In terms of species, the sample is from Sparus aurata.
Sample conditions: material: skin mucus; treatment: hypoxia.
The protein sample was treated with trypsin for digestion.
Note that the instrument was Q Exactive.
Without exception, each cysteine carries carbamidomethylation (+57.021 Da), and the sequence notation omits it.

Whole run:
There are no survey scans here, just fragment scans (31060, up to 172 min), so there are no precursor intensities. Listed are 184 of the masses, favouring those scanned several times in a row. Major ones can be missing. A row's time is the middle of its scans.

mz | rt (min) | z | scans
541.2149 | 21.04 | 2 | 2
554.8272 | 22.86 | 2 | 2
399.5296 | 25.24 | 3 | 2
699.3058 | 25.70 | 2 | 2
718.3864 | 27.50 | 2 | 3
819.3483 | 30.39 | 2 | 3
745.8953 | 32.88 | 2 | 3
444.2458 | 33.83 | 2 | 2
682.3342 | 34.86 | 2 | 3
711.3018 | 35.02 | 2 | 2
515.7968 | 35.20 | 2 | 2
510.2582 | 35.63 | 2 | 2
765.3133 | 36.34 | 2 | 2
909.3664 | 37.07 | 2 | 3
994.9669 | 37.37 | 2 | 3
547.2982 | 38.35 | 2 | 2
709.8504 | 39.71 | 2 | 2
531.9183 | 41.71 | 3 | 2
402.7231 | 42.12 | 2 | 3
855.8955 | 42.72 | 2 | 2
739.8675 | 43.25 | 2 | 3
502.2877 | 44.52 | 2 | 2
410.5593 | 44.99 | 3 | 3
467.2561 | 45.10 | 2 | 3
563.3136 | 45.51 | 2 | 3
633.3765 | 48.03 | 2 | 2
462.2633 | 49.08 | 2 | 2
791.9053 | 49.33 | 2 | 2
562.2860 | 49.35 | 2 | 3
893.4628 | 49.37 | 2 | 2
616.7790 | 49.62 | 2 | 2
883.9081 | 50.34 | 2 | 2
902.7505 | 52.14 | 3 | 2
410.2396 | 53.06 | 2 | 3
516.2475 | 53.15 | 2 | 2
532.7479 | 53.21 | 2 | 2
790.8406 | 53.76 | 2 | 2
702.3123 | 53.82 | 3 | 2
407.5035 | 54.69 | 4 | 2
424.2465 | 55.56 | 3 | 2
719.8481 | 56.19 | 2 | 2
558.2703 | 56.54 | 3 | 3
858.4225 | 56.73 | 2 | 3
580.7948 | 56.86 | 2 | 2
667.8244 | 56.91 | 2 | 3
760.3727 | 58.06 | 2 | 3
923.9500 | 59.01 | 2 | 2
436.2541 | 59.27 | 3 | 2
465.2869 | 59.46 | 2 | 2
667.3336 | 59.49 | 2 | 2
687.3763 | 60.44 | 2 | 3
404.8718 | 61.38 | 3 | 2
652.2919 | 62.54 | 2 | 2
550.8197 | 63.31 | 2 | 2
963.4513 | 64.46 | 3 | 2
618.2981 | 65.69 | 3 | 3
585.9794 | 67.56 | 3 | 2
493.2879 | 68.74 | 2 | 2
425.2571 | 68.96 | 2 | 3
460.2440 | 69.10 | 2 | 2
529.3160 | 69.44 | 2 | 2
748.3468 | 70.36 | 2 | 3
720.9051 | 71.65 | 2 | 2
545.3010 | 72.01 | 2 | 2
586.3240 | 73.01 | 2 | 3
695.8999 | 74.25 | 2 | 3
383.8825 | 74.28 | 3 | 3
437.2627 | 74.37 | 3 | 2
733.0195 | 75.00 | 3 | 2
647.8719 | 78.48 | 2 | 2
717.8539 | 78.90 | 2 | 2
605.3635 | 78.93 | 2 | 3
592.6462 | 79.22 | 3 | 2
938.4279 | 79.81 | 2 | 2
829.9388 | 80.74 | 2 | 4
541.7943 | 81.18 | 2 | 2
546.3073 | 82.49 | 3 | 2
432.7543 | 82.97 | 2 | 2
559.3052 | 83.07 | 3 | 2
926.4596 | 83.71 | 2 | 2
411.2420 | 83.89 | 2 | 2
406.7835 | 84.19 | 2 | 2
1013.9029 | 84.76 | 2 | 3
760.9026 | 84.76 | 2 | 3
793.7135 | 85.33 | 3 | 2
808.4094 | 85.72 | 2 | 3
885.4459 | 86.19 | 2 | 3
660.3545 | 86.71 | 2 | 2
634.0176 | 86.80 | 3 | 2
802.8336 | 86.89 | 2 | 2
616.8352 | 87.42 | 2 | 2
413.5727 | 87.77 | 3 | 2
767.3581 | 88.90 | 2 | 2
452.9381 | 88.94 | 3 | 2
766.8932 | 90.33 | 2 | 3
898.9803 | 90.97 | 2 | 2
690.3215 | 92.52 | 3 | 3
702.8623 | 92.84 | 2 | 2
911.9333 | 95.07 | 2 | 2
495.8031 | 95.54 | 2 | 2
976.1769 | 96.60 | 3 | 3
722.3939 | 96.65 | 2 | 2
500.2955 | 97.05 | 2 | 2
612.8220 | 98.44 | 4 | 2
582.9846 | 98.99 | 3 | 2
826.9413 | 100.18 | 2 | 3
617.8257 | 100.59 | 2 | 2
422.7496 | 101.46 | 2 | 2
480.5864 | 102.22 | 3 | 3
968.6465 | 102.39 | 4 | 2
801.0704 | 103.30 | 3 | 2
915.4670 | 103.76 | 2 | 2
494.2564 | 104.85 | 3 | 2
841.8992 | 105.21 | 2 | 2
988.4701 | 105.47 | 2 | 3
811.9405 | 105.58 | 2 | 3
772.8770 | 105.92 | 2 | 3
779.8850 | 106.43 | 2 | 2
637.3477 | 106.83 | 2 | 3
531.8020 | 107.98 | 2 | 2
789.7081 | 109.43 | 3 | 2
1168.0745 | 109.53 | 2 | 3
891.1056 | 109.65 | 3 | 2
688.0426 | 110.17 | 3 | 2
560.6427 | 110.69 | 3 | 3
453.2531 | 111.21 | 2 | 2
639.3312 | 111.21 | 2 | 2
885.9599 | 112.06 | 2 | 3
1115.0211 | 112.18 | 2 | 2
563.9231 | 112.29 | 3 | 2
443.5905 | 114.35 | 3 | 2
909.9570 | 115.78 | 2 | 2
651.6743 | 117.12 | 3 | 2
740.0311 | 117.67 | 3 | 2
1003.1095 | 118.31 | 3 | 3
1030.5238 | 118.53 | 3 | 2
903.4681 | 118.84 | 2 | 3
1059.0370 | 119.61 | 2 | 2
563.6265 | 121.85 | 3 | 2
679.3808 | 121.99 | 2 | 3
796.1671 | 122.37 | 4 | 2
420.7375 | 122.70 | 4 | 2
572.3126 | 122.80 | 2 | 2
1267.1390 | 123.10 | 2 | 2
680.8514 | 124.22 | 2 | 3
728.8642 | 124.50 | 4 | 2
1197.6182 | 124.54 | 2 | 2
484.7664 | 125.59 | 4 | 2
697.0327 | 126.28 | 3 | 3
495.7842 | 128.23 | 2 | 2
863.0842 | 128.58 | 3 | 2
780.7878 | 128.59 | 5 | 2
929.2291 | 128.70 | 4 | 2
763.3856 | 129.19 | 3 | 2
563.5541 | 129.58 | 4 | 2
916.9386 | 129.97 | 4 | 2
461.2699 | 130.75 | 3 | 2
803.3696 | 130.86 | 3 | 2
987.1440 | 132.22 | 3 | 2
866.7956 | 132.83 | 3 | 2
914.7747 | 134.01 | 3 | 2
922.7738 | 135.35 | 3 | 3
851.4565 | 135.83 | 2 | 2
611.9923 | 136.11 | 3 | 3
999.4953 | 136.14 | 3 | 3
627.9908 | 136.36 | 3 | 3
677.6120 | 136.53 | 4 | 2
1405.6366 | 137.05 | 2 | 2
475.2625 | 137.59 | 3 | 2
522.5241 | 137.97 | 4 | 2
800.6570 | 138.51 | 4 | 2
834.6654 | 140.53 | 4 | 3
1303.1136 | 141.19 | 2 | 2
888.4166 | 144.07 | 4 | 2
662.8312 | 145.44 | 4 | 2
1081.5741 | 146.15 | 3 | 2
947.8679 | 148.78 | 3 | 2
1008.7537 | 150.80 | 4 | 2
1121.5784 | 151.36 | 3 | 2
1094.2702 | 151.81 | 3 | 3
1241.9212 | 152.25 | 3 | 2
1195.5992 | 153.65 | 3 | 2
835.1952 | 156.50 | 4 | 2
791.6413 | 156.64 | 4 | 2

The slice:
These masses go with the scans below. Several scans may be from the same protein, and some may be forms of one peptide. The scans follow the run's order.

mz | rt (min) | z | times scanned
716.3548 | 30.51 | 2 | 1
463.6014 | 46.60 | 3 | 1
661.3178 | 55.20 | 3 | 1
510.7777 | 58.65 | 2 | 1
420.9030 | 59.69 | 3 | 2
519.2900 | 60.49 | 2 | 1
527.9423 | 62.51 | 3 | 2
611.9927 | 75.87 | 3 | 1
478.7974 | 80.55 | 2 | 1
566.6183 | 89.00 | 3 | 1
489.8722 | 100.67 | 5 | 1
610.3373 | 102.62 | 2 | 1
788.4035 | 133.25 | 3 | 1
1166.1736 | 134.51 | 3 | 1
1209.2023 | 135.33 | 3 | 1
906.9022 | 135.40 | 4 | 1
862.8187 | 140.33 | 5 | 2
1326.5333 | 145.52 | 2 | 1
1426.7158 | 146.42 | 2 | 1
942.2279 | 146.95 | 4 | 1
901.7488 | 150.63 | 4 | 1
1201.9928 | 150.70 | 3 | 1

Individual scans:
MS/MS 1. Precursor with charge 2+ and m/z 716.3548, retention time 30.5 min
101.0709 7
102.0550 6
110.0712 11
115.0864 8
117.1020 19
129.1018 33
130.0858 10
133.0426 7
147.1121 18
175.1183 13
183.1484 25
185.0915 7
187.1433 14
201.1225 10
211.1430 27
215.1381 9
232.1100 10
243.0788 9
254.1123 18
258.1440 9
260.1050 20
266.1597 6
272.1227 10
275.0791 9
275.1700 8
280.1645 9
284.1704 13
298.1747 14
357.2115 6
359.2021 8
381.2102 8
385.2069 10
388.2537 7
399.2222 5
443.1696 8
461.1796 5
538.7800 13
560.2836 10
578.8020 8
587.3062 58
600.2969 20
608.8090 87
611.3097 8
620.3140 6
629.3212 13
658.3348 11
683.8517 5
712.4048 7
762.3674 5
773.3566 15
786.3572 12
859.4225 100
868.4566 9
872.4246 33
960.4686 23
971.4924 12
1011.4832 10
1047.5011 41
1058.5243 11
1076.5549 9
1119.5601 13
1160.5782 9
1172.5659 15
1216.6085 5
Fragment ions: 175.1183 [y1], 359.2021 [y3], 762.3674 [y8], 859.4225 [y9], 960.4686 [y10], 1047.5011 [y11], 1160.5782 [y12], 629.3212 [y13^2], 272.1227 [b3], 385.2069 [b4], 620.3140 [y13-H2O^2], 254.1123 [b3-H2O], 357.2115 [a4], 280.1645 [int SPL-H2O], 298.1747 [int SPL], 399.2222 [int PLST]
Rank 1: SSPLSTPSSSAAPSR
Reliability: 0.99
Other contenders: none
Protein: Coronin (CORO7, A0A671Y994)

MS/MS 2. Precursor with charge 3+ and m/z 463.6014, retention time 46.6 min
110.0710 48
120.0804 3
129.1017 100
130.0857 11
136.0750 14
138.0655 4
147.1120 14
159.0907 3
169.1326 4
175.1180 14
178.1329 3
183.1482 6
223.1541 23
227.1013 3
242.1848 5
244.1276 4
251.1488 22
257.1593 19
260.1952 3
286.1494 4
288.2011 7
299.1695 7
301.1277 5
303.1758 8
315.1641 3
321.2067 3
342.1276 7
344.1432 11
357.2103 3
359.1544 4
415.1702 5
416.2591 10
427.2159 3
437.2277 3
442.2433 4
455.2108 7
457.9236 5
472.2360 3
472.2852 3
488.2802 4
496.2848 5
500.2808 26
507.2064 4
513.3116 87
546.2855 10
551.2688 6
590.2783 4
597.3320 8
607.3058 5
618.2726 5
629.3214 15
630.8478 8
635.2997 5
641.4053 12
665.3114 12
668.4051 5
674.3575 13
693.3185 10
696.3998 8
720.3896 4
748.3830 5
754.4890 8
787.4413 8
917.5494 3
Fragment ions: 175.1180 [y1], 303.1758 [y2], 416.2591 [y3], 513.3116 [y4], 257.1593 [y4^2], 641.4053 [y5], 321.2067 [y5^2], 754.4890 [y6], 917.5494 [y7], 630.8478 [y10^2], 244.1276 [b2], 359.1544 [b3], 472.2360 [b4], 635.2997 [b5], 748.3830 [b6], 286.1494 [y2-NH3], 496.2848 [y4-NH3], 227.1013 [b2-NH3], 342.1276 [b3-NH3], 455.2108 [b4-NH3], 618.2726 [b5-NH3], 607.3058 [a5], 720.3896 [a6], 457.9236 [precursor-NH3^3], 344.1432 [int DDL], 507.2064 [int DDLY], 136.0750 [Y immonium]
Rank 1: KDDLYLKPIQR
Reliability: 0.99
Other contenders: none
Protein: Elongation factor 2 (EEF2, A0A671UK57)
Likely co-fragmented peptide: HLWNNIK, charge 2, m/z 462.76; its peaks: 147.1120 [y1], 251.1488 [b2], 260.1952 [y2], 437.2277 [b3], 488.2802 [y4], 551.2688 [b4], 665.3114 [b5], 674.3575 [y5], 787.4413 [y6]

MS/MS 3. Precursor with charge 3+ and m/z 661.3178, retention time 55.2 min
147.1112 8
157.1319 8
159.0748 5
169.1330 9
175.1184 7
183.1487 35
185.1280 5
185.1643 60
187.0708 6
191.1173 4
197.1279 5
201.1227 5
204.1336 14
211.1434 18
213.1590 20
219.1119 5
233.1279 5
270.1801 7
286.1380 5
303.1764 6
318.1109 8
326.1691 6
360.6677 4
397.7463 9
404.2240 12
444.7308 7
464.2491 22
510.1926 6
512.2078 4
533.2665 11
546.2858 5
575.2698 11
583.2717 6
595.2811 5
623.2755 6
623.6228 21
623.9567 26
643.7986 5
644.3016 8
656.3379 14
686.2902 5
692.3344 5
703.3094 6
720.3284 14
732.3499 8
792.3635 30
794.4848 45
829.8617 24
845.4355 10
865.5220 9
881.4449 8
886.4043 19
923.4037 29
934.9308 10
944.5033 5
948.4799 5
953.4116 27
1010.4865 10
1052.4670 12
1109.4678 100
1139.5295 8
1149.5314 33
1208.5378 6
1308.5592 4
Fragment ions: 147.1112 [y1], 204.1336 [y2], 464.2491 [y4], 953.4116 [y9], 1149.5314 [y11], 575.2698 [y11^2], 643.7986 [y12^2], 829.8617 [y15^2], 886.4043 [y16^2], 934.9308 [y17^2], 623.6228 [y17^3], 211.1434 [b2], 183.1487 [a2], 326.1691 [int PID], 510.1926 [int DEQH], 583.2717 [int PIDEQ], 720.3284 [int PIDEQH], 623.9567 [y17^3 iso1]
Rank 1: LPIDEQHPVGGCTNPYGK
Reliability: 0.99
Other contenders: none
Protein: UDP-glucose 4-epimerase (GALE, A0A671YU19)

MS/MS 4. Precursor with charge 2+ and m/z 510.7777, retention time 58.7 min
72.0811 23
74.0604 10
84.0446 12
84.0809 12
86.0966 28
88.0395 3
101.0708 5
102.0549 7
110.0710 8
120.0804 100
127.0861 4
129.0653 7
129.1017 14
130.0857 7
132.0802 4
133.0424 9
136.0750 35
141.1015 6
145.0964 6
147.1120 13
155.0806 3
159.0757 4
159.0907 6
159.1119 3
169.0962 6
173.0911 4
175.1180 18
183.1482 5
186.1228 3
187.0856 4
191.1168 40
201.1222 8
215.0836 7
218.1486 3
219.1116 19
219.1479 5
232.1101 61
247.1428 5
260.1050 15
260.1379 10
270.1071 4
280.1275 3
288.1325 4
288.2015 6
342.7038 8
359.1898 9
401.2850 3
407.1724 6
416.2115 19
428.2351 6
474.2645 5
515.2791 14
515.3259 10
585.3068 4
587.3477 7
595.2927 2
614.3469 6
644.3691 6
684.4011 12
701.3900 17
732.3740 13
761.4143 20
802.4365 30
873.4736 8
Fragment ions: 175.1180 [y1], 288.2015 [y2], 401.2850 [y3], 515.3259 [y4], 644.3691 [y5], 701.3900 [y6], 802.4365 [y7], 873.4736 [y8], 219.1116 [b2], 428.2351 [y8-H2O^2], 191.1168 [a2], 74.0604 [T immonium], 84.0446 [E-H2O immonium], 86.0966 [L/I immonium], 102.0549 [E immonium], 120.0804 [F immonium]
Rank 1: FATGENILR
Reliability: 0.99
Other contenders: none
Protein: Apoptosis inhibitor 5 (API5, A0A671XXL9)
Likely co-fragmented peptide: CVFVVGPDK, charge 2, m/z 510.76; its peaks: 147.1120 [y1], 260.1050 [b2], 359.1898 [y3], 407.1724 [b3], 416.2115 [y4], 515.2791 [y5], 614.3469 [y6], 761.4143 [y7]

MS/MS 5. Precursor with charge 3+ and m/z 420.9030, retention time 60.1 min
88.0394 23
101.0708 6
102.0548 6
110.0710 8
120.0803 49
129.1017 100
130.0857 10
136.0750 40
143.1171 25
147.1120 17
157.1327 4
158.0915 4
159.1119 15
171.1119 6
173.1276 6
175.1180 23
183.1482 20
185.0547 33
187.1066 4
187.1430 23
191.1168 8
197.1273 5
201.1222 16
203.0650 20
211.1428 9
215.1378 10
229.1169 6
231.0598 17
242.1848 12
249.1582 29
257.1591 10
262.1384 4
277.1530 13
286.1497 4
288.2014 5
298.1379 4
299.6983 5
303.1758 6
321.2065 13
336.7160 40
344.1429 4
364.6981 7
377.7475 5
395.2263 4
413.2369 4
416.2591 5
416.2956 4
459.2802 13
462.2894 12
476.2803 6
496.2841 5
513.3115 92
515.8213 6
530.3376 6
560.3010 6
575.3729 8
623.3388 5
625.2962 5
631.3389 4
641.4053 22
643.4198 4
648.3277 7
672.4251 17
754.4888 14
Relative to scan 2, the neutral mass is about 128.10 Da lighter. Recurring here: scan 2's y1, y2, y3, y4, y4^2, y5, y5^2 and y6. Shifted by that mass: scan 2's b3 to 231.0598 (b2 here), b4 to 344.1429 (b3 here).
Fragment ions: 175.1180 [y1], 303.1758 [y2], 416.2591 [y3], 513.3115 [y4], 257.1591 [y4^2], 641.4053 [y5], 321.2065 [y5^2], 754.4888 [y6], 377.7475 [y6^2], 459.2802 [y7^2], 515.8213 [y8^2], 231.0598 [b2], 344.1429 [b3], 158.0915 [y1-NH3], 286.1497 [y2-NH3], 496.2841 [y4-NH3], 88.0394 [a1], 203.0650 [a2], 101.0708 [Q immonium], 136.0750 [Y immonium]
Rank 1: DDLYLKPIQR
Reliability: 0.99
Other contenders: none
Protein: Elongation factor 2 (EEF2, A0A671UK57)

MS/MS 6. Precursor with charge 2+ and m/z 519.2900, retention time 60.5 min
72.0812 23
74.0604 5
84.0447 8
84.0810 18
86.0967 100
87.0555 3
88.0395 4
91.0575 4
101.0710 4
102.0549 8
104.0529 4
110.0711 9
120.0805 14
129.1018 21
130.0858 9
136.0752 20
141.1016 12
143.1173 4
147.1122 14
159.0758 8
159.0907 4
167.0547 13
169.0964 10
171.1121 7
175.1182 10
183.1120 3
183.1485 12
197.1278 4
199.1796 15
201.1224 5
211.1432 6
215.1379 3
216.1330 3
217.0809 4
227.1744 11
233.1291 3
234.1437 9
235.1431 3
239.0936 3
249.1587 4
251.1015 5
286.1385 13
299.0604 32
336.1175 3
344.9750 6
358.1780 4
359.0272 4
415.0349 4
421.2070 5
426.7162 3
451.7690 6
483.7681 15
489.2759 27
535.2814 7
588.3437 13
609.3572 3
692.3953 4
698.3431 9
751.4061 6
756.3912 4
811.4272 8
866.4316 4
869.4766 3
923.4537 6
Fragment ions: 147.1122 [y1], 234.1437 [y2], 609.3572 [y5], 756.3912 [y6], 869.4766 [y7], 483.7681 [y8^2], 169.0964 [b2], 129.1018 [y1-H2O], 130.0858 [y1-NH3], 216.1330 [y2-H2O], 692.3953 [y6-CH4SO], 451.7690 [y8-CH4SO^2], 141.1016 [a2], 358.1780 [int PLM(+15.99)], 72.0812 [V immonium], 84.0810 [K-NH3 immonium], 86.0967 [L/I immonium], 104.0529 [M immonium], 136.0752 [Y immonium]
Rank 1: APLM(+15.99)VYISK
Reliability: 0.99
Other contenders: none
Protein: Elongation factor 2 (EEF2, A0A671UK57)

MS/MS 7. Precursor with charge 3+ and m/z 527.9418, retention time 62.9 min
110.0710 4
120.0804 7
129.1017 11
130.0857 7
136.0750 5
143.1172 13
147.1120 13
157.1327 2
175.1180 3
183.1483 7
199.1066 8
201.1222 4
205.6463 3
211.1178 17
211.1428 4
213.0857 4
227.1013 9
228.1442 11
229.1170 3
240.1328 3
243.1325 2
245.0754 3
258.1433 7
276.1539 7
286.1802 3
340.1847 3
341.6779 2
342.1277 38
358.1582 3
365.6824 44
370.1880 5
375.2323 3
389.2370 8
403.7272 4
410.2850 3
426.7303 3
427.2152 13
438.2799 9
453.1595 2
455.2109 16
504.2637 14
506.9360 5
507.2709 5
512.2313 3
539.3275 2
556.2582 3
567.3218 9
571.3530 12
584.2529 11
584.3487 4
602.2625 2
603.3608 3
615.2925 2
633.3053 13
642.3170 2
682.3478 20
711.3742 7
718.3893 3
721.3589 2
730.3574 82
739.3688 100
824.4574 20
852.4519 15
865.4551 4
Fragment ions: 147.1120 [y1], 276.1539 [y2], 389.2370 [y3], 504.2637 [y4], 633.3053 [y5], 730.3574 [y6], 365.6824 [y6^2], 228.1442 [b2], 438.2799 [b4], 567.3218 [b5], 682.3478 [b6], 341.6779 [b6^2], 739.3688 [b7], 370.1880 [b7^2], 852.4519 [b8], 426.7303 [b8^2], 129.1017 [y1-H2O], 130.0857 [y1-NH3], 258.1433 [y2-H2O], 615.2925 [y5-H2O], 211.1178 [b2-NH3], 721.3589 [b7-H2O], 410.2850 [a4], 539.3275 [a5], 711.3742 [a7], 824.4574 [a8], 183.1483 [int PL-CO], 199.1066 [int PE-CO], 201.1222 [int DI-CO], 211.1428 [int PL], 227.1013 [int PE], 229.1170 [int DI], 243.1325 [int LE], 245.0754 [int ED], 340.1847 [int PLE], 342.1277 [int PED], 358.1582 [int LED], 455.2109 [int PLED], 512.2313 [int PLEDG], 584.2529 [int PEDIE]
Rank 1: ARPLEDGLPEDIEK
Reliability: 0.99
Other contenders: none
Protein: Elongation factor 2 (EEF2, A0A671UK57)

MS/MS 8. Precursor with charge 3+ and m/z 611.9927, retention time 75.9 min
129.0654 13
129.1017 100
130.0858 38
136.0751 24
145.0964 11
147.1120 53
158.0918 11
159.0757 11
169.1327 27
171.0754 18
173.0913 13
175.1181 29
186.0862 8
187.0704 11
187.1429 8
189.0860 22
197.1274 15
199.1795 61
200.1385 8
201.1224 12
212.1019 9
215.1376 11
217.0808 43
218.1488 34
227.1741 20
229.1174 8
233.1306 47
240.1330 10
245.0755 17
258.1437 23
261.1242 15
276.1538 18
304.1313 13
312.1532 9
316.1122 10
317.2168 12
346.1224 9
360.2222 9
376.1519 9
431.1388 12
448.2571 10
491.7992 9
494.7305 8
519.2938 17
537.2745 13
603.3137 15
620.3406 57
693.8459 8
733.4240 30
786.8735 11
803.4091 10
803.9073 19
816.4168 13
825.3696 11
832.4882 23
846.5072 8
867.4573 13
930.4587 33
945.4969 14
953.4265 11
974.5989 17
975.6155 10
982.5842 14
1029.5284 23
Fragment ions: 147.1120 [y1], 218.1488 [y2], 317.2168 [y3], 448.2571 [y4], 519.2938 [y5], 620.3406 [y6], 733.4240 [y7], 846.5072 [y8], 217.0808 [b2], 346.1224 [b3], 494.7305 [b8^2], 129.1017 [y1-H2O], 130.0858 [y1-NH3], 200.1385 [y2-H2O], 201.1224 [y2-NH3], 603.3137 [y6-NH3], 189.0860 [a2], 304.1313 [int TAM]
Rank 1: TDEQKKEELLTAMVAK
Reliability: 0.99
Other contenders: none
Protein: Coronin (CORO7, A0A671Y994)

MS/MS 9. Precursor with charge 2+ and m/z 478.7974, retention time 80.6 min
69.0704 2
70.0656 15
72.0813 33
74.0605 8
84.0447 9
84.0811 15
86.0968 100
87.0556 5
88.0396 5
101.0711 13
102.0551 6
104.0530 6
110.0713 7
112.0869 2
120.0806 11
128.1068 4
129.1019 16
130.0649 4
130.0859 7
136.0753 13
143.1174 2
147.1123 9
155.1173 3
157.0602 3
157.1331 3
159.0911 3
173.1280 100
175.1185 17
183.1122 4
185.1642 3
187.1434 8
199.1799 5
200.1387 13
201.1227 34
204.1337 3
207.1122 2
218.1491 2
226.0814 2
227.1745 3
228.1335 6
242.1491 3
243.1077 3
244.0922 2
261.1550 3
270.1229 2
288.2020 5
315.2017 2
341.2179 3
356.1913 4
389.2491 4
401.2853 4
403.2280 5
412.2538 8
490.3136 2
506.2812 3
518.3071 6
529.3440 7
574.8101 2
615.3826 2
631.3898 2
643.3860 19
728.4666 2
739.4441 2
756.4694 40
Fragment ions: 175.1185 [y1], 288.2020 [y2], 401.2853 [y3], 529.3440 [y5], 756.4694 [y8], 201.1227 [b2], 739.4441 [y8-NH3], 183.1122 [b2-H2O], 74.0605 [a1], 173.1280 [a2], 199.1799 [int LL-CO], 227.1745 [int LL], 228.1335 [int VAG], 242.1491 [int AGL], 341.2179 [int VAGL], 72.0813 [V immonium], 86.0968 [L/I immonium], 112.0869 [R-NH3 immonium]
Rank 1: TVAGVAGLLR
Reliability: 0.98
Other contenders: none
Protein: Sentrin-specific protease 2-like (senp2, A0A671YIL2)

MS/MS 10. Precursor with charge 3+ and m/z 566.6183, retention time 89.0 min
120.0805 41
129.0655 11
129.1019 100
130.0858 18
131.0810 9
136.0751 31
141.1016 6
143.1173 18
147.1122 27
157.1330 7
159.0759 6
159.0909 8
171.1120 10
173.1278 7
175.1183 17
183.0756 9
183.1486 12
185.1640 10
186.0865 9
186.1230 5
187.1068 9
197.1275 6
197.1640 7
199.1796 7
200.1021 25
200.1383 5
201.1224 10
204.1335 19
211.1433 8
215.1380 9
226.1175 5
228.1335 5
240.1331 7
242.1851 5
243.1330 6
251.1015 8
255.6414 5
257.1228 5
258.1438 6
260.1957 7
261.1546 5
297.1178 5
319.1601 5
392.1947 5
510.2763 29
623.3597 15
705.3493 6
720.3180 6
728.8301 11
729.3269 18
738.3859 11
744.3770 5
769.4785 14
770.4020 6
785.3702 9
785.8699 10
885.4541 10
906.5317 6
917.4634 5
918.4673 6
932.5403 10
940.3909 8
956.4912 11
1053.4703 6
Fragment ions: 147.1122 [y1], 204.1335 [y2], 728.8301 [y12^2], 785.3702 [y13^2], 242.1851 [b2], 129.1019 [y1-H2O], 130.0858 [y1-NH3], 186.1230 [y2-H2O], 187.1068 [y2-NH3], 720.3180 [y12-NH3^2], 120.0805 [F immonium], 136.0751 [Y immonium], 159.0909 [W immonium], 729.3269 [y12^2 iso1], 785.8699 [y13^2 iso1]
Rank 1: KLWGDRYFDQANGK
Reliability: 0.80
Other contenders: none of these (0.20)
Protein: Elongation factor 2 (EEF2, A0A671UK57), if the peptide is right
Likely co-fragmented peptide: AGQQGLSVAFDLPTHR, charge 3, m/z 566.30; its peaks: 129.0655 [b2], 175.1183 [y1], 257.1228 [b3], 510.2763 [y4], 623.3597 [y5], 738.3859 [y6], 885.4541 [y7], 956.4912 [y8]

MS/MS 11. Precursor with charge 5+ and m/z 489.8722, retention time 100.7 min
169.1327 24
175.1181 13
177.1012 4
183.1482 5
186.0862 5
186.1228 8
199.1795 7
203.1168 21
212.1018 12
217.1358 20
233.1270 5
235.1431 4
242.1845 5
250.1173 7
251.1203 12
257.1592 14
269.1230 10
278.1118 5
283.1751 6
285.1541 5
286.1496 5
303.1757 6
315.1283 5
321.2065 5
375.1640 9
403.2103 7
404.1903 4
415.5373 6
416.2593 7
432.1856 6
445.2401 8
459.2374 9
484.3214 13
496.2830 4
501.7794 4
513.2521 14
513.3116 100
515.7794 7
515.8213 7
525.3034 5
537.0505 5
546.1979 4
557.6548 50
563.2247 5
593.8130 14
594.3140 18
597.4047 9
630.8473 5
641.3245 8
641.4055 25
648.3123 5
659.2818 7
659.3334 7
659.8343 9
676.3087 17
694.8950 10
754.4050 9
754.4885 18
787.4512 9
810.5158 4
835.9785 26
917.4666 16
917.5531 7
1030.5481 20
Compared with scan 2, the neutral mass is about 1056.54 Da heavier. Recurring here: scan 2's y3, y4, y4^2, y5, y5^2, y6, y7 and y10^2.
Fragment ions: 175.1181 [y1], 303.1757 [y2], 416.2593 [y3], 513.3116 [y4], 257.1592 [y4^2], 641.4055 [y5], 321.2065 [y5^2], 754.4885 [y6], 917.5531 [y7], 515.8213 [y8^2], 630.8473 [y10^2], 694.8950 [y11^2], 787.4512 [y13^2], 525.3034 [y13^3], 835.9785 [y14^2], 557.6548 [y14^3], 676.3087 [b6], 286.1496 [y2-NH3], 496.2830 [y4-NH3], 659.2818 [b6-NH3], 217.1358 [a2], 648.3123 [a6], 186.1228 [int GK], 212.1018 [int PN], 242.1845 [int LK], 250.1173 [int NY-CO], 269.1230 [int GPN], 278.1118 [int NY], 283.1751 [int PGK], 375.1640 [int PNY], 432.1856 [int GPNY], 641.3245 [int PGKKDD]
Rank 1: IMGPNYVPGKKDDLYLKPIQR
Reliability: 0.99
Other contenders: none
Protein: Elongation factor 2 (EEF2, A0A671UK57)

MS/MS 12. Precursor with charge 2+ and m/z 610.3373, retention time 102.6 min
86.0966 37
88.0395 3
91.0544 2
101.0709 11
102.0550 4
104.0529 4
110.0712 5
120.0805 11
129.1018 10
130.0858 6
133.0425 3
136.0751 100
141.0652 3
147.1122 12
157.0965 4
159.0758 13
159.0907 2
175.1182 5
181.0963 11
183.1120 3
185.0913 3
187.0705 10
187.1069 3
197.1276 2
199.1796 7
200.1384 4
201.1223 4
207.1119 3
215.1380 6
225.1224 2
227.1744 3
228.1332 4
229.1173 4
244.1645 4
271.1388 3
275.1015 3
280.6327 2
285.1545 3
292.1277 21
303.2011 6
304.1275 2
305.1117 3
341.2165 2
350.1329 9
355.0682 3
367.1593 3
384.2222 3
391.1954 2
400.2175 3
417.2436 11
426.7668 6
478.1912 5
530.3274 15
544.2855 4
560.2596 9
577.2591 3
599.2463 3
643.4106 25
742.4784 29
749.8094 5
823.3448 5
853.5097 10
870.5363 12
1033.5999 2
Fragment ions: 147.1122 [y1], 303.2011 [y3], 417.2436 [y4], 530.3274 [y5], 643.4106 [y6], 742.4784 [y7], 870.5363 [y8], 1033.5999 [y9], 187.0705 [b2], 350.1329 [b3], 478.1912 [b4], 577.2591 [b5], 129.1018 [y1-H2O], 130.0858 [y1-NH3], 400.2175 [y4-NH3], 853.5097 [y8-NH3], 88.0395 [a1], 159.0758 [a2], 157.0965 [int GV], 199.1796 [int IL-CO], 200.1384 [int QV-CO], 227.1744 [int IL], 228.1332 [int QV], 271.1388 [int NGV], 285.1545 [int LNG], 292.1277 [int YQ], 341.2165 [int QVI], 384.2222 [int LNGV], 391.1954 [int YQV], 86.0966 [L/I immonium], 101.0709 [Q immonium], 136.0751 [Y immonium]
Rank 1: DAYQVILNGVK
Reliability: 0.99
Other contenders: none
Protein: Apoptosis inhibitor 5 (API5, A0A671XXL9)

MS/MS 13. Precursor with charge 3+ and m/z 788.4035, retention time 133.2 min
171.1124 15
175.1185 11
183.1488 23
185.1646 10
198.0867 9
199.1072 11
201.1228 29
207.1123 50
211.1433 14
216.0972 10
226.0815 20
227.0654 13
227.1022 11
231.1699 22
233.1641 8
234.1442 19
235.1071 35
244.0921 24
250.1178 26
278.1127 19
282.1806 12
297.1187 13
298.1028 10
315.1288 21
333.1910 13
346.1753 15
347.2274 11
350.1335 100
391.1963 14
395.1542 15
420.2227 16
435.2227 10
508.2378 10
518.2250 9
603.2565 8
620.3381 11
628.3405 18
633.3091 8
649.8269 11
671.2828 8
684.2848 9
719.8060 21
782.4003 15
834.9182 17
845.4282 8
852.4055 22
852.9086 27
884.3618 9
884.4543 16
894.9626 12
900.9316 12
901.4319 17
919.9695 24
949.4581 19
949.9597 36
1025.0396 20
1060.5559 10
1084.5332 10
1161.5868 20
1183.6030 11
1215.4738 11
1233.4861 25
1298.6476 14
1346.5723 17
Fragment ions: 333.1910 [y2], 420.2227 [y3], 620.3381 [y5], 1161.5868 [y10], 1298.6476 [y11], 649.8269 [y11^2], 834.9182 [y14^2], 884.4543 [y15^2], 919.9695 [y16^2], 1025.0396 [y18^2], 1060.5559 [y19^2], 244.0921 [b2], 315.1288 [b3], 226.0815 [b2-H2O], 227.0654 [b2-NH3], 297.1187 [b3-H2O], 298.1028 [b3-NH3], 395.1542 [b4-NH3], 508.2378 [b5-NH3], 216.0972 [a2], 782.4003 [precursor-H2O^3], 282.1806 [int APL]
Rank 1: QDAPLAVLEQHGDQLQSLSWK
Reliability: 0.99
Other contenders: none
Protein: Coronin (CORO7, A0A671Y994)

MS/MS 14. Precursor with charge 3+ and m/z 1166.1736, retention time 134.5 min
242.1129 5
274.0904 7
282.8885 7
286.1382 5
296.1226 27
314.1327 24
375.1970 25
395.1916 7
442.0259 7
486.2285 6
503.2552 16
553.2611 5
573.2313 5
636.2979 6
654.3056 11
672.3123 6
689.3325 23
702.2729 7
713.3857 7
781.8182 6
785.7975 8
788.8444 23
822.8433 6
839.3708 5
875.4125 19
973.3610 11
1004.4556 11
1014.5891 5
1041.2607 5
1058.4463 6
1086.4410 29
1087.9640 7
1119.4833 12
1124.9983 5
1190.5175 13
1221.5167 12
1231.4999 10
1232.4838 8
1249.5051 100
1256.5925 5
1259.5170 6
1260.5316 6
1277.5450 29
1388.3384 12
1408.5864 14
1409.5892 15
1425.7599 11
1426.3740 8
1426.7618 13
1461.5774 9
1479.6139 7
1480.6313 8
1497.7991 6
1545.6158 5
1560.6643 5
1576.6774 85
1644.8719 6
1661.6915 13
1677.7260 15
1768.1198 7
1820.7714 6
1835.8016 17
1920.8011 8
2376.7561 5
Fragment ions: 375.1970 [y4], 503.2552 [y5], 689.3325 [y6], 875.4125 [y7], 1004.4556 [y8], 1119.4833 [y9], 1190.5175 [y10], 1277.5450 [y11], 1408.5864 [y12], 1479.6139 [y13], 1576.6774 [y14], 788.8444 [y14^2], 1677.7260 [y15], 839.3708 [y15^2], 1835.8016 [y17], 973.3610 [b9], 1086.4410 [b10], 1249.5051 [b11], 1461.5774 [b13], 781.8182 [b14^2], 1661.6915 [b15], 1920.8011 [b18], 486.2285 [y5-NH3], 672.3123 [y6-NH3], 1260.5316 [y11-NH3], 1231.4999 [b11-H2O], 1232.4838 [b11-NH3], 1545.6158 [b14-NH3], 822.8433 [b15-NH3^2], 1058.4463 [a10], 1221.5167 [a11], 296.1226 [int PDT-H2O], 314.1327 [int PDT], 573.2313 [int PAMSAD], 1409.5892 [y12 iso1]
Rank 1: GSGQEFHDDLYPDTVGTTPAMSADEWWQGGNK
Reliability: 0.99
Other contenders: none
Protein: Coronin (CORO7, A0A671Y994)

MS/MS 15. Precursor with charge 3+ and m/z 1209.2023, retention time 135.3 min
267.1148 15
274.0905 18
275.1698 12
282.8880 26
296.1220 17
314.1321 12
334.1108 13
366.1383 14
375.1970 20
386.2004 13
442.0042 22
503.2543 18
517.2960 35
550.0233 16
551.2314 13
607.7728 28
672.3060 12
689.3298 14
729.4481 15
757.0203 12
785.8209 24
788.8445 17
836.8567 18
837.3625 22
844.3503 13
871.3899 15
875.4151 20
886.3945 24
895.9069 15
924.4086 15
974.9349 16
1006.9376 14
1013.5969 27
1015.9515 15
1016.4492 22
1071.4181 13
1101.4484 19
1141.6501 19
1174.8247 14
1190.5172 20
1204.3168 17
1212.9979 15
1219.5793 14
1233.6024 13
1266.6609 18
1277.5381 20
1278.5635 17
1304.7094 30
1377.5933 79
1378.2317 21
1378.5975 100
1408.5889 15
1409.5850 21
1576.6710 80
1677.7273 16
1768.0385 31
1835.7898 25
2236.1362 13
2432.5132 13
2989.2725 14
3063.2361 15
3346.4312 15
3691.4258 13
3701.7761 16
Fragment ions: 375.1970 [y4], 503.2543 [y5], 689.3298 [y6], 875.4151 [y7], 1190.5172 [y10], 1277.5381 [y11], 1408.5889 [y12], 1576.6710 [y14], 788.8445 [y14^2], 1677.7273 [y15], 1835.7898 [y17], 871.3899 [b8], 1101.4484 [b10], 551.2314 [b10^2], 607.7728 [b11^2], 1377.5933 [b12], 672.3060 [y6-NH3], 836.8567 [b15-H2O^2], 837.3625 [b15-NH3^2], 886.3945 [b16-H2O^2], 1015.9515 [b19-H2O^2], 1016.4492 [b19-NH3^2], 3346.4312 [b31-H2O], 296.1220 [int PDT-H2O], 314.1321 [int PDT], 1378.5975 [b12 iso1], 1409.5850 [y12 iso1]
Rank 1: KGSGQEFHDDLYPDTVGTTPAMSADEWWQGGNK via the M+1 peak
Reliability: 0.90
Other contenders: none
Protein: Coronin (CORO7, A0A671Y994)

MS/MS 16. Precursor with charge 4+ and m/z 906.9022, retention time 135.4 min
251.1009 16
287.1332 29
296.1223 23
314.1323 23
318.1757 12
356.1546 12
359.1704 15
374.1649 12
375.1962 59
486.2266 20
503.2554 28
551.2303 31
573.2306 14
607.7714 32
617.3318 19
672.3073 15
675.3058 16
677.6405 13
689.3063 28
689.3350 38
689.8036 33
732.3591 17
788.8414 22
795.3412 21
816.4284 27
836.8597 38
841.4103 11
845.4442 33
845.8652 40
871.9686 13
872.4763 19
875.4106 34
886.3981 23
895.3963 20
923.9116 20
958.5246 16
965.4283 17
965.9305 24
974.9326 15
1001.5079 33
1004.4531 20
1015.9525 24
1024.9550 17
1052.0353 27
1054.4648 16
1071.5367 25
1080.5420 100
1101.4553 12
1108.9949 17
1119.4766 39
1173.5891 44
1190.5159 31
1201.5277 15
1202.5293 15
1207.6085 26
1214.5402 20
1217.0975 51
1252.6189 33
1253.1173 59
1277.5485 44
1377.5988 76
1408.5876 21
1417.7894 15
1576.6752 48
Relative to scan 14, the neutral mass is about 128.08 Da heavier. Recurring here: that scan's y7, y8, y9, y10, y11, y12, y14 and y14^2. Moved by the same mass, divided by the ion's charge: that scan's b9 to 1101.4553 (b10 here), b10 to 1214.5402 (b11 here), b11 to 1377.5988 (b12 here), b14^2 to 845.8652 (b15^2 here).
Fragment ions: 318.1757 [y3], 375.1962 [y4], 503.2554 [y5], 689.3350 [y6], 875.4106 [y7], 1004.4531 [y8], 1119.4766 [y9], 1190.5159 [y10], 1277.5485 [y11], 1408.5876 [y12], 1576.6752 [y14], 788.8414 [y14^2], 1101.4553 [b10], 551.2303 [b10^2], 1214.5402 [b11], 607.7714 [b11^2], 1377.5988 [b12], 689.3063 [b12^2], 795.3412 [b14^2], 845.8652 [b15^2], 895.3963 [b16^2], 923.9116 [b17^2], 1024.9550 [b19^2], 1108.9949 [b21^2], 486.2266 [y5-NH3], 672.3073 [y6-NH3], 836.8597 [b15-H2O^2], 886.3981 [b16-H2O^2], 965.4283 [b18-H2O^2], 1015.9525 [b19-H2O^2], 296.1223 [int PDT-H2O], 314.1323 [int PDT], 573.2306 [int PAMSAD], 689.8036 [b12^2 iso1], 965.9305 [b18-H2O^2 iso1]
Rank 1: KGSGQEFHDDLYPDTVGTTPAMSADEWWQGGNK
Reliability: 0.99
Other contenders: none
Protein: Coronin (CORO7, A0A671Y994)

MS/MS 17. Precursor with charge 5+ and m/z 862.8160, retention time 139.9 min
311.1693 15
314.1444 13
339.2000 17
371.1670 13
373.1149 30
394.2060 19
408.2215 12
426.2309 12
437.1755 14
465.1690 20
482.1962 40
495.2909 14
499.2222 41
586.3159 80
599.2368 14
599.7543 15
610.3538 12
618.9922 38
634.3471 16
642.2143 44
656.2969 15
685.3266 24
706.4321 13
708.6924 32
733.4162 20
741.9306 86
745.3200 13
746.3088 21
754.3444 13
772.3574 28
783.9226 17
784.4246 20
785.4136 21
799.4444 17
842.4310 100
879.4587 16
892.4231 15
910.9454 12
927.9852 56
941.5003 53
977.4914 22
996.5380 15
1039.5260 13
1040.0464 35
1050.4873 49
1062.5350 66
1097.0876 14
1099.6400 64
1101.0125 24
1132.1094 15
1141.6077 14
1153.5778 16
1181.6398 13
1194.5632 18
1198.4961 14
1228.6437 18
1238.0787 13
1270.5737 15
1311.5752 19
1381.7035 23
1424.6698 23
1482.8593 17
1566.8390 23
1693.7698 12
Fragment ions: 634.3471 [y5], 733.4162 [y6], 1099.6400 [y10], 1482.8593 [y14], 741.9306 [y14^2], 799.4444 [y15^2], 879.4587 [y16^2], 927.9852 [y17^2], 618.9922 [y17^3], 1062.5350 [y20^2], 708.6924 [y20^3], 599.2368 [b7-NH3], 745.3200 [b8-H2O], 746.3088 [b8-NH3], 314.1444 [int GGQA], 373.1149 [int DPC], 642.2143 [int PGDPCD]
Rank 1: SNTGGQAFPQCVFDHWQILPGDPCDPASKPGIVVTETRK
Reliability: 0.60
Other contenders: none of these (0.40)
Protein: Elongation factor 2 (EEF2, A0A671UK57), if the peptide is right

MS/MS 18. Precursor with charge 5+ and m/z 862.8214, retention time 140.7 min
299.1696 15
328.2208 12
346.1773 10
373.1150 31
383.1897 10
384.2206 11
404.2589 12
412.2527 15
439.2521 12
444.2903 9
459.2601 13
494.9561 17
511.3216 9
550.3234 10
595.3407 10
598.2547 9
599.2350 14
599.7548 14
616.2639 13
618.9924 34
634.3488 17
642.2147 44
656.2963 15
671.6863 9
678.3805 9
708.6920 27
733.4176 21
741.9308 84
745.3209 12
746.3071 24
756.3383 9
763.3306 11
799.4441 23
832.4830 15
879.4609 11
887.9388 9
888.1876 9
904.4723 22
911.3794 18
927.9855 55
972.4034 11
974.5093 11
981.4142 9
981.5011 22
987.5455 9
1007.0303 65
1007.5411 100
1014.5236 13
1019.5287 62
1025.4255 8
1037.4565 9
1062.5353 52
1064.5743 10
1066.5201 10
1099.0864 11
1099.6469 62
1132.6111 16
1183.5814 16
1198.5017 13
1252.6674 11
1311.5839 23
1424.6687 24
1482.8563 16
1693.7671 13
Fragment ions: 404.2589 [y3], 634.3488 [y5], 733.4176 [y6], 832.4830 [y7], 1099.6469 [y10], 550.3234 [y10^2], 1482.8563 [y14], 741.9308 [y14^2], 494.9561 [y14^3], 799.4441 [y15^2], 879.4609 [y16^2], 927.9855 [y17^2], 618.9924 [y17^3], 1062.5353 [y20^2], 708.6920 [y20^3], 616.2639 [b7], 763.3306 [b8], 1037.4565 [b18^2], 598.2547 [b7-H2O], 599.2350 [b7-NH3], 745.3209 [b8-H2O], 746.3071 [b8-NH3], 972.4034 [b17-NH3^2], 373.1150 [int DPC], 383.1897 [int LPGD], 384.2206 [int PASK], 642.2147 [int PGDPCD]
Rank 1: SNTGGQAFPQCVFDHWQILPGDPCDPASKPGIVVTETRK
Reliability: 0.90
Other contenders: none
Protein: Elongation factor 2 (EEF2, A0A671UK57)

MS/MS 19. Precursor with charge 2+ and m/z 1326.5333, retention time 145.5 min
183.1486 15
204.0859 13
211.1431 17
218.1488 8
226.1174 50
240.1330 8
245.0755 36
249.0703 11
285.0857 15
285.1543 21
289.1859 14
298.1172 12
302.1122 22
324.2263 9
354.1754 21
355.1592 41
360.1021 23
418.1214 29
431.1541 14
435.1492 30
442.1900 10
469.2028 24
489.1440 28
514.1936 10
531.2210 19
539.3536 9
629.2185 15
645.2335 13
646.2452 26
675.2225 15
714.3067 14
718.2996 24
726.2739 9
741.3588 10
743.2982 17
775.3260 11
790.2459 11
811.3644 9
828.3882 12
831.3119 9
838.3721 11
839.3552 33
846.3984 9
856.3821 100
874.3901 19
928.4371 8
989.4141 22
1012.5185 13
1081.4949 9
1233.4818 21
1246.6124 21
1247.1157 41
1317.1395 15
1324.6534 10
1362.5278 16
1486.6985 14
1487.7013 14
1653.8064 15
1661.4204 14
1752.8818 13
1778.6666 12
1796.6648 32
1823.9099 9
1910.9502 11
Fragment ions: 249.0703 [y2], 435.1492 [y3], 1796.6648 [y15], 285.1543 [b3], 531.2210 [b5], 646.2452 [b6], 743.2982 [b7], 856.3821 [b8], 1081.4949 [b10], 790.2459 [y6-H2O], 1778.6666 [y15-H2O], 514.1936 [b5-NH3], 629.2185 [b6-NH3], 726.2739 [b7-NH3], 838.3721 [b8-H2O], 839.3552 [b8-NH3], 828.3882 [a8], 355.1592 [int PQE], 360.1021 [int DED], 431.1541 [int DEW], 442.1900 [int PQES], 489.1440 [int DEDE], 718.2996 [int PQESFE]
Rank 1: LGNMDDPLPQESFEGVDEDEWDD
Reliability: 0.90
Other contenders: none
Protein: Coronin (CORO7, A0A671Y994)

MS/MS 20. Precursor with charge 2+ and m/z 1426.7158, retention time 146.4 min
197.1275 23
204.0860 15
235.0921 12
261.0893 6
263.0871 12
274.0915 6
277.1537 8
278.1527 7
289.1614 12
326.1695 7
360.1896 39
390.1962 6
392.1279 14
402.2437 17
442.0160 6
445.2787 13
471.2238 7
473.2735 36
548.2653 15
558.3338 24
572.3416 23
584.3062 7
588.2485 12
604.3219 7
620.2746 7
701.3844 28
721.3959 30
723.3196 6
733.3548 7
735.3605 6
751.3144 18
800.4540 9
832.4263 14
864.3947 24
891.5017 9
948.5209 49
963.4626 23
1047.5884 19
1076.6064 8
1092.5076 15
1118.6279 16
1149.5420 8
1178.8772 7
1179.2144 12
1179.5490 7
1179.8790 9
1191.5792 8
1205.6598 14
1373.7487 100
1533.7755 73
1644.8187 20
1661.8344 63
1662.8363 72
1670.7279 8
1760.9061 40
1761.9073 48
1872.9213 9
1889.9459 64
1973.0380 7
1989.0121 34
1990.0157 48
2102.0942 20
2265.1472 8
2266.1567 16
Fragment ions: 289.1614 [y2], 402.2437 [y3], 558.3338 [y5], 721.3959 [y6], 891.5017 [y8], 948.5209 [y9], 1047.5884 [y10], 1118.6279 [y11], 1205.6598 [y12], 1373.7487 [y14], 1533.7755 [y15], 1661.8344 [y16], 1760.9061 [y17], 1889.9459 [y18], 1989.0121 [y19], 2102.0942 [y20], 2265.1472 [y21], 263.0871 [b2], 392.1279 [b3], 588.2485 [b5], 751.3144 [b6], 864.3947 [b7], 963.4626 [b8], 1092.5076 [b9], 1191.5792 [b10], 1644.8187 [y16-NH3], 1872.9213 [y18-NH3], 235.0921 [a2], 723.3196 [a6], 197.1275 [int PV], 261.0893 [int ME], 277.1537 [int YL], 326.1695 [int EPV], 360.1896 [int PVY], 473.2735 [int PVYL], 572.3416 [int PVYLV], 701.3844 [int PVYLVE], 1662.8363 [y16 iso1], 1761.9073 [y17 iso1], 1990.0157 [y19 iso1], 2266.1567 [y21 iso1]
Rank 1: MMEPVYLVEVQCPASAVGGIYGVLNR
Reliability: 0.99
Other contenders: none
Protein: Elongation factor 2 (EEF2, A0A671UK57)

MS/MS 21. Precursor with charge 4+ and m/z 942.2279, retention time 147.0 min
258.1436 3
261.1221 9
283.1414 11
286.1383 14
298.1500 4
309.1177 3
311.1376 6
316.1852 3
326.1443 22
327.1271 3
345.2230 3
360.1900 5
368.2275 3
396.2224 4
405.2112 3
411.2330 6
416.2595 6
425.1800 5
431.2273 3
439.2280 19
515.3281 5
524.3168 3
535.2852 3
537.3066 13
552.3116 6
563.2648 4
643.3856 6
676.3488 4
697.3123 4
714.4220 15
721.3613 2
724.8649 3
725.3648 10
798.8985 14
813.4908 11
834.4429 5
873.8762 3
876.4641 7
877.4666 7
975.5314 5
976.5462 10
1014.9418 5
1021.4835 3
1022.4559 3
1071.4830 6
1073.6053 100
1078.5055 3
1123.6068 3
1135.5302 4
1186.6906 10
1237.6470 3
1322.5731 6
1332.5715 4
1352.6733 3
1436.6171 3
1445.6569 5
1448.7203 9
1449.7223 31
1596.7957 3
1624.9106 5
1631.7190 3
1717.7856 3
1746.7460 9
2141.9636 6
Fragment ions: 345.2230 [y3], 416.2595 [y4], 515.3281 [y5], 643.3856 [y6], 714.4220 [y7], 813.4908 [y8], 976.5462 [y9], 1073.6053 [y10], 537.3066 [y10^2], 1186.6906 [y11], 1624.9106 [y15], 311.1376 [b2], 425.1800 [b3], 1332.5715 [b12], 1445.6569 [b13], 1631.7190 [b15], 1746.7460 [b16], 873.8762 [b16^2], 1014.9418 [b19^2], 2141.9636 [b20], 1071.4830 [b20^2], 283.1414 [a2], 261.1221 [int PY], 326.1443 [int PNN], 360.1900 [int PYV], 396.2224 [int PQGI], 431.2273 [int PYVA], 439.2280 [int IPNN], 552.3116 [int PNNLL]
Rank 1: YFNPIGAHCSGQIGEDPQGIPNNLLPYVAQVAIGR
Reliability: 0.99
Other contenders: none
Protein: UDP-glucose 4-epimerase (GALE, A0A671YU19)

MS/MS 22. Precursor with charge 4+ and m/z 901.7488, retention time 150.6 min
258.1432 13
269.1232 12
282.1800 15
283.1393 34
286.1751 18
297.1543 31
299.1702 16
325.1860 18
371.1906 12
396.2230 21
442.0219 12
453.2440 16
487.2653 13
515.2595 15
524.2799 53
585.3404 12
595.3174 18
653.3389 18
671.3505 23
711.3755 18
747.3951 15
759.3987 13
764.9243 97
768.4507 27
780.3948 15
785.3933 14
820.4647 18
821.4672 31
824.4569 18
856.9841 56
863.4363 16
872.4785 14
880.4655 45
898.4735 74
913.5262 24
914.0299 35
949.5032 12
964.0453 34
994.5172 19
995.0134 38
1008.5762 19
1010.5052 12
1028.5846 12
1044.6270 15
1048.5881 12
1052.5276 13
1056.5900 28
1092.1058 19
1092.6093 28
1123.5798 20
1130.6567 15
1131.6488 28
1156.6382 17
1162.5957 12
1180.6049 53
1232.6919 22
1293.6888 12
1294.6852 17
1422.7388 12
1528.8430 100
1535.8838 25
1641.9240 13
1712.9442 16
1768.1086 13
Fragment ions: 820.4647 [y7], 949.5032 [y8], 1232.6919 [y11], 1528.8430 [y14], 764.9243 [y14^2], 1641.9240 [y15], 821.4672 [y15^2], 856.9841 [y16^2], 913.5262 [y17^2], 964.0453 [y18^2], 1056.5900 [y20^2], 1092.1058 [y21^2], 515.2595 [b6], 671.3505 [b8], 785.3933 [b10], 898.4735 [b11], 1123.5798 [b14], 1180.6049 [b15], 1293.6888 [b16], 653.3389 [b8-H2O], 880.4655 [b11-H2O], 1162.5957 [b15-H2O], 487.2653 [a6], 282.1800 [int ALP], 283.1393 [int PGAG], 286.1751 [int TIA], 297.1543 [int PAQ], 299.1702 [int GLQ], 325.1860 [int GGIP], 371.1906 [int DALA], 396.2230 [int PGAGL], 524.2799 [int PGAGLQ], 914.0299 [y17^2 iso1], 1092.6093 [y21^2 iso1], 1294.6852 [b16 iso1]
Rank 1: GPGFGVGVGGIPGAGLQAGQTIALPAQGLIEFRDALAK
Reliability: 0.90
Other contenders: none
Protein: Purine rich element binding protein B (PURB, A0A671X7F6)

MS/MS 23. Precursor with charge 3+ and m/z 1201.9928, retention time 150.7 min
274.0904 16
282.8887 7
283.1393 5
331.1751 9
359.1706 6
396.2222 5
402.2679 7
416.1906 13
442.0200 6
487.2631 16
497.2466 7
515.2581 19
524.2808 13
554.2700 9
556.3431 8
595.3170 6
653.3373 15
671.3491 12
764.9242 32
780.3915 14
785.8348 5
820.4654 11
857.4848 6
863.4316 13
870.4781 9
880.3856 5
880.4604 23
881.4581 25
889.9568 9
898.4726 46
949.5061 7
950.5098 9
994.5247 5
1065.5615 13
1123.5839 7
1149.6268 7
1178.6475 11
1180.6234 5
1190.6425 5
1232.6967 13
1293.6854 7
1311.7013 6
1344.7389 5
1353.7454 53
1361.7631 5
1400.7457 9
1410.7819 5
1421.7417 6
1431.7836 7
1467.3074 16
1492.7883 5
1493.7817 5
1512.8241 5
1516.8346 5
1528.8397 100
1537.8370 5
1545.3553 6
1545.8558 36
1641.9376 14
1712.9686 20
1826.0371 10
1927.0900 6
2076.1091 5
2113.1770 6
The same neutral mass as scan 22, in a different charge state and at about the same time. Shared peaks include that scan's b14, b16, y7, y8, y11, y14, y14^2 and y15.
Fragment ions: 402.2679 [y4], 820.4654 [y7], 949.5061 [y8], 1232.6967 [y11], 1431.7836 [y13], 1528.8397 [y14], 764.9242 [y14^2], 1641.9376 [y15], 1712.9686 [y16], 1826.0371 [y17], 1927.0900 [y18], 1353.7454 [y27^2], 1467.3074 [y30^2], 1516.8346 [y31^2], 1545.3553 [y32^2], 359.1706 [b4], 416.1906 [b5], 515.2581 [b6], 671.3491 [b8], 898.4726 [b11], 1123.5839 [b14], 1293.6854 [b16], 1421.7417 [b17], 1492.7883 [b18], 2076.1091 [b24], 1344.7389 [y27-H2O^2], 497.2466 [b6-H2O], 554.2700 [b7-H2O], 653.3373 [b8-H2O], 880.4604 [b11-H2O], 331.1751 [a4], 487.2631 [a6], 870.4781 [a11], 283.1393 [int PGAG], 396.2222 [int PGAGL], 524.2808 [int PGAGLQ], 881.4581 [b11-H2O iso1], 1493.7817 [b18 iso1]
Rank 1: GPGFGVGVGGIPGAGLQAGQTIALPAQGLIEFRDALAK
Reliability: 0.98
Other contenders: none
Protein: Purine rich element binding protein B (PURB, A0A671X7F6)

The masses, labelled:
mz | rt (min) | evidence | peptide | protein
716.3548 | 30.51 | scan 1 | SSPLSTPSSSAAPSR | CORO7
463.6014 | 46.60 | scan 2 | KDDLYLKPIQR | EEF2
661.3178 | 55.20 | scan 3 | LPIDEQHPVGGCTNPYGK | GALE
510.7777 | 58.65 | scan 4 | FATGENILR | API5
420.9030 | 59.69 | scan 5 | DDLYLKPIQR | EEF2
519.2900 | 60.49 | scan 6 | APLM(+15.99)VYISK | EEF2
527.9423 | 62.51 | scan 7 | ARPLEDGLPEDIEK | EEF2
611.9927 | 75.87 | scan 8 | TDEQKKEELLTAMVAK | CORO7
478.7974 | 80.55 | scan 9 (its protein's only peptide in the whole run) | TVAGVAGLLR | senp2 (rests on one peptide)
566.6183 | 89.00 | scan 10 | KLWGDRYFDQANGK (uncertain) | EEF2, if the peptide is right
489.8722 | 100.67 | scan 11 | IMGPNYVPGKKDDLYLKPIQR | EEF2
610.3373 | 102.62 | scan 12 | DAYQVILNGVK | API5
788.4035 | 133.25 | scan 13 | QDAPLAVLEQHGDQLQSLSWK | CORO7
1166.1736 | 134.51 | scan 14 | GSGQEFHDDLYPDTVGTTPAMSADEWWQGGNK | CORO7
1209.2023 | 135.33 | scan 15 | KGSGQEFHDDLYPDTVGTTPAMSADEWWQGGNK via the M+1 peak | CORO7
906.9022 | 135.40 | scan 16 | KGSGQEFHDDLYPDTVGTTPAMSADEWWQGGNK | CORO7
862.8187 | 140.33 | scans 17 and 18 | SNTGGQAFPQCVFDHWQILPGDPCDPASKPGIVVTETRK | EEF2
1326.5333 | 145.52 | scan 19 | LGNMDDPLPQESFEGVDEDEWDD | CORO7
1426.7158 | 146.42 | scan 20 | MMEPVYLVEVQCPASAVGGIYGVLNR | EEF2
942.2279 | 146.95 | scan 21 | YFNPIGAHCSGQIGEDPQGIPNNLLPYVAQVAIGR | GALE
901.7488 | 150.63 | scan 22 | GPGFGVGVGGIPGAGLQAGQTIALPAQGLIEFRDALAK | PURB
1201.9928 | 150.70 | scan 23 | GPGFGVGVGGIPGAGLQAGQTIALPAQGLIEFRDALAK | PURB

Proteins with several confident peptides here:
- Scans 1, 8, 13, 14, 15, 16 and 19: 6 peptides of Coronin (CORO7, A0A671Y994). These scans cover residues 160-180, 350-382, 428-442 and 892-930 of its 930 residues.
- Scans 2, 5, 6, 7, 11, 18 and 20: 7 peptides of Elongation factor 2 (EEF2, A0A671UK57). These scans cover residues 394-402, 431-451, 608-621, 742-767 and 804-842 of its 860 residues. Scans 10 and 17 may belong here too.
- Scans 3 and 21: 2 peptides of UDP-glucose 4-epimerase (GALE, A0A671YU19). These scans cover residues 142-159 and 185-219 of its 363 residues.
- Scans 4 and 12: 2 peptides of Apoptosis inhibitor 5 (API5, A0A671XXL9). These scans cover residues 28-38 and 91-99 of its 535 residues.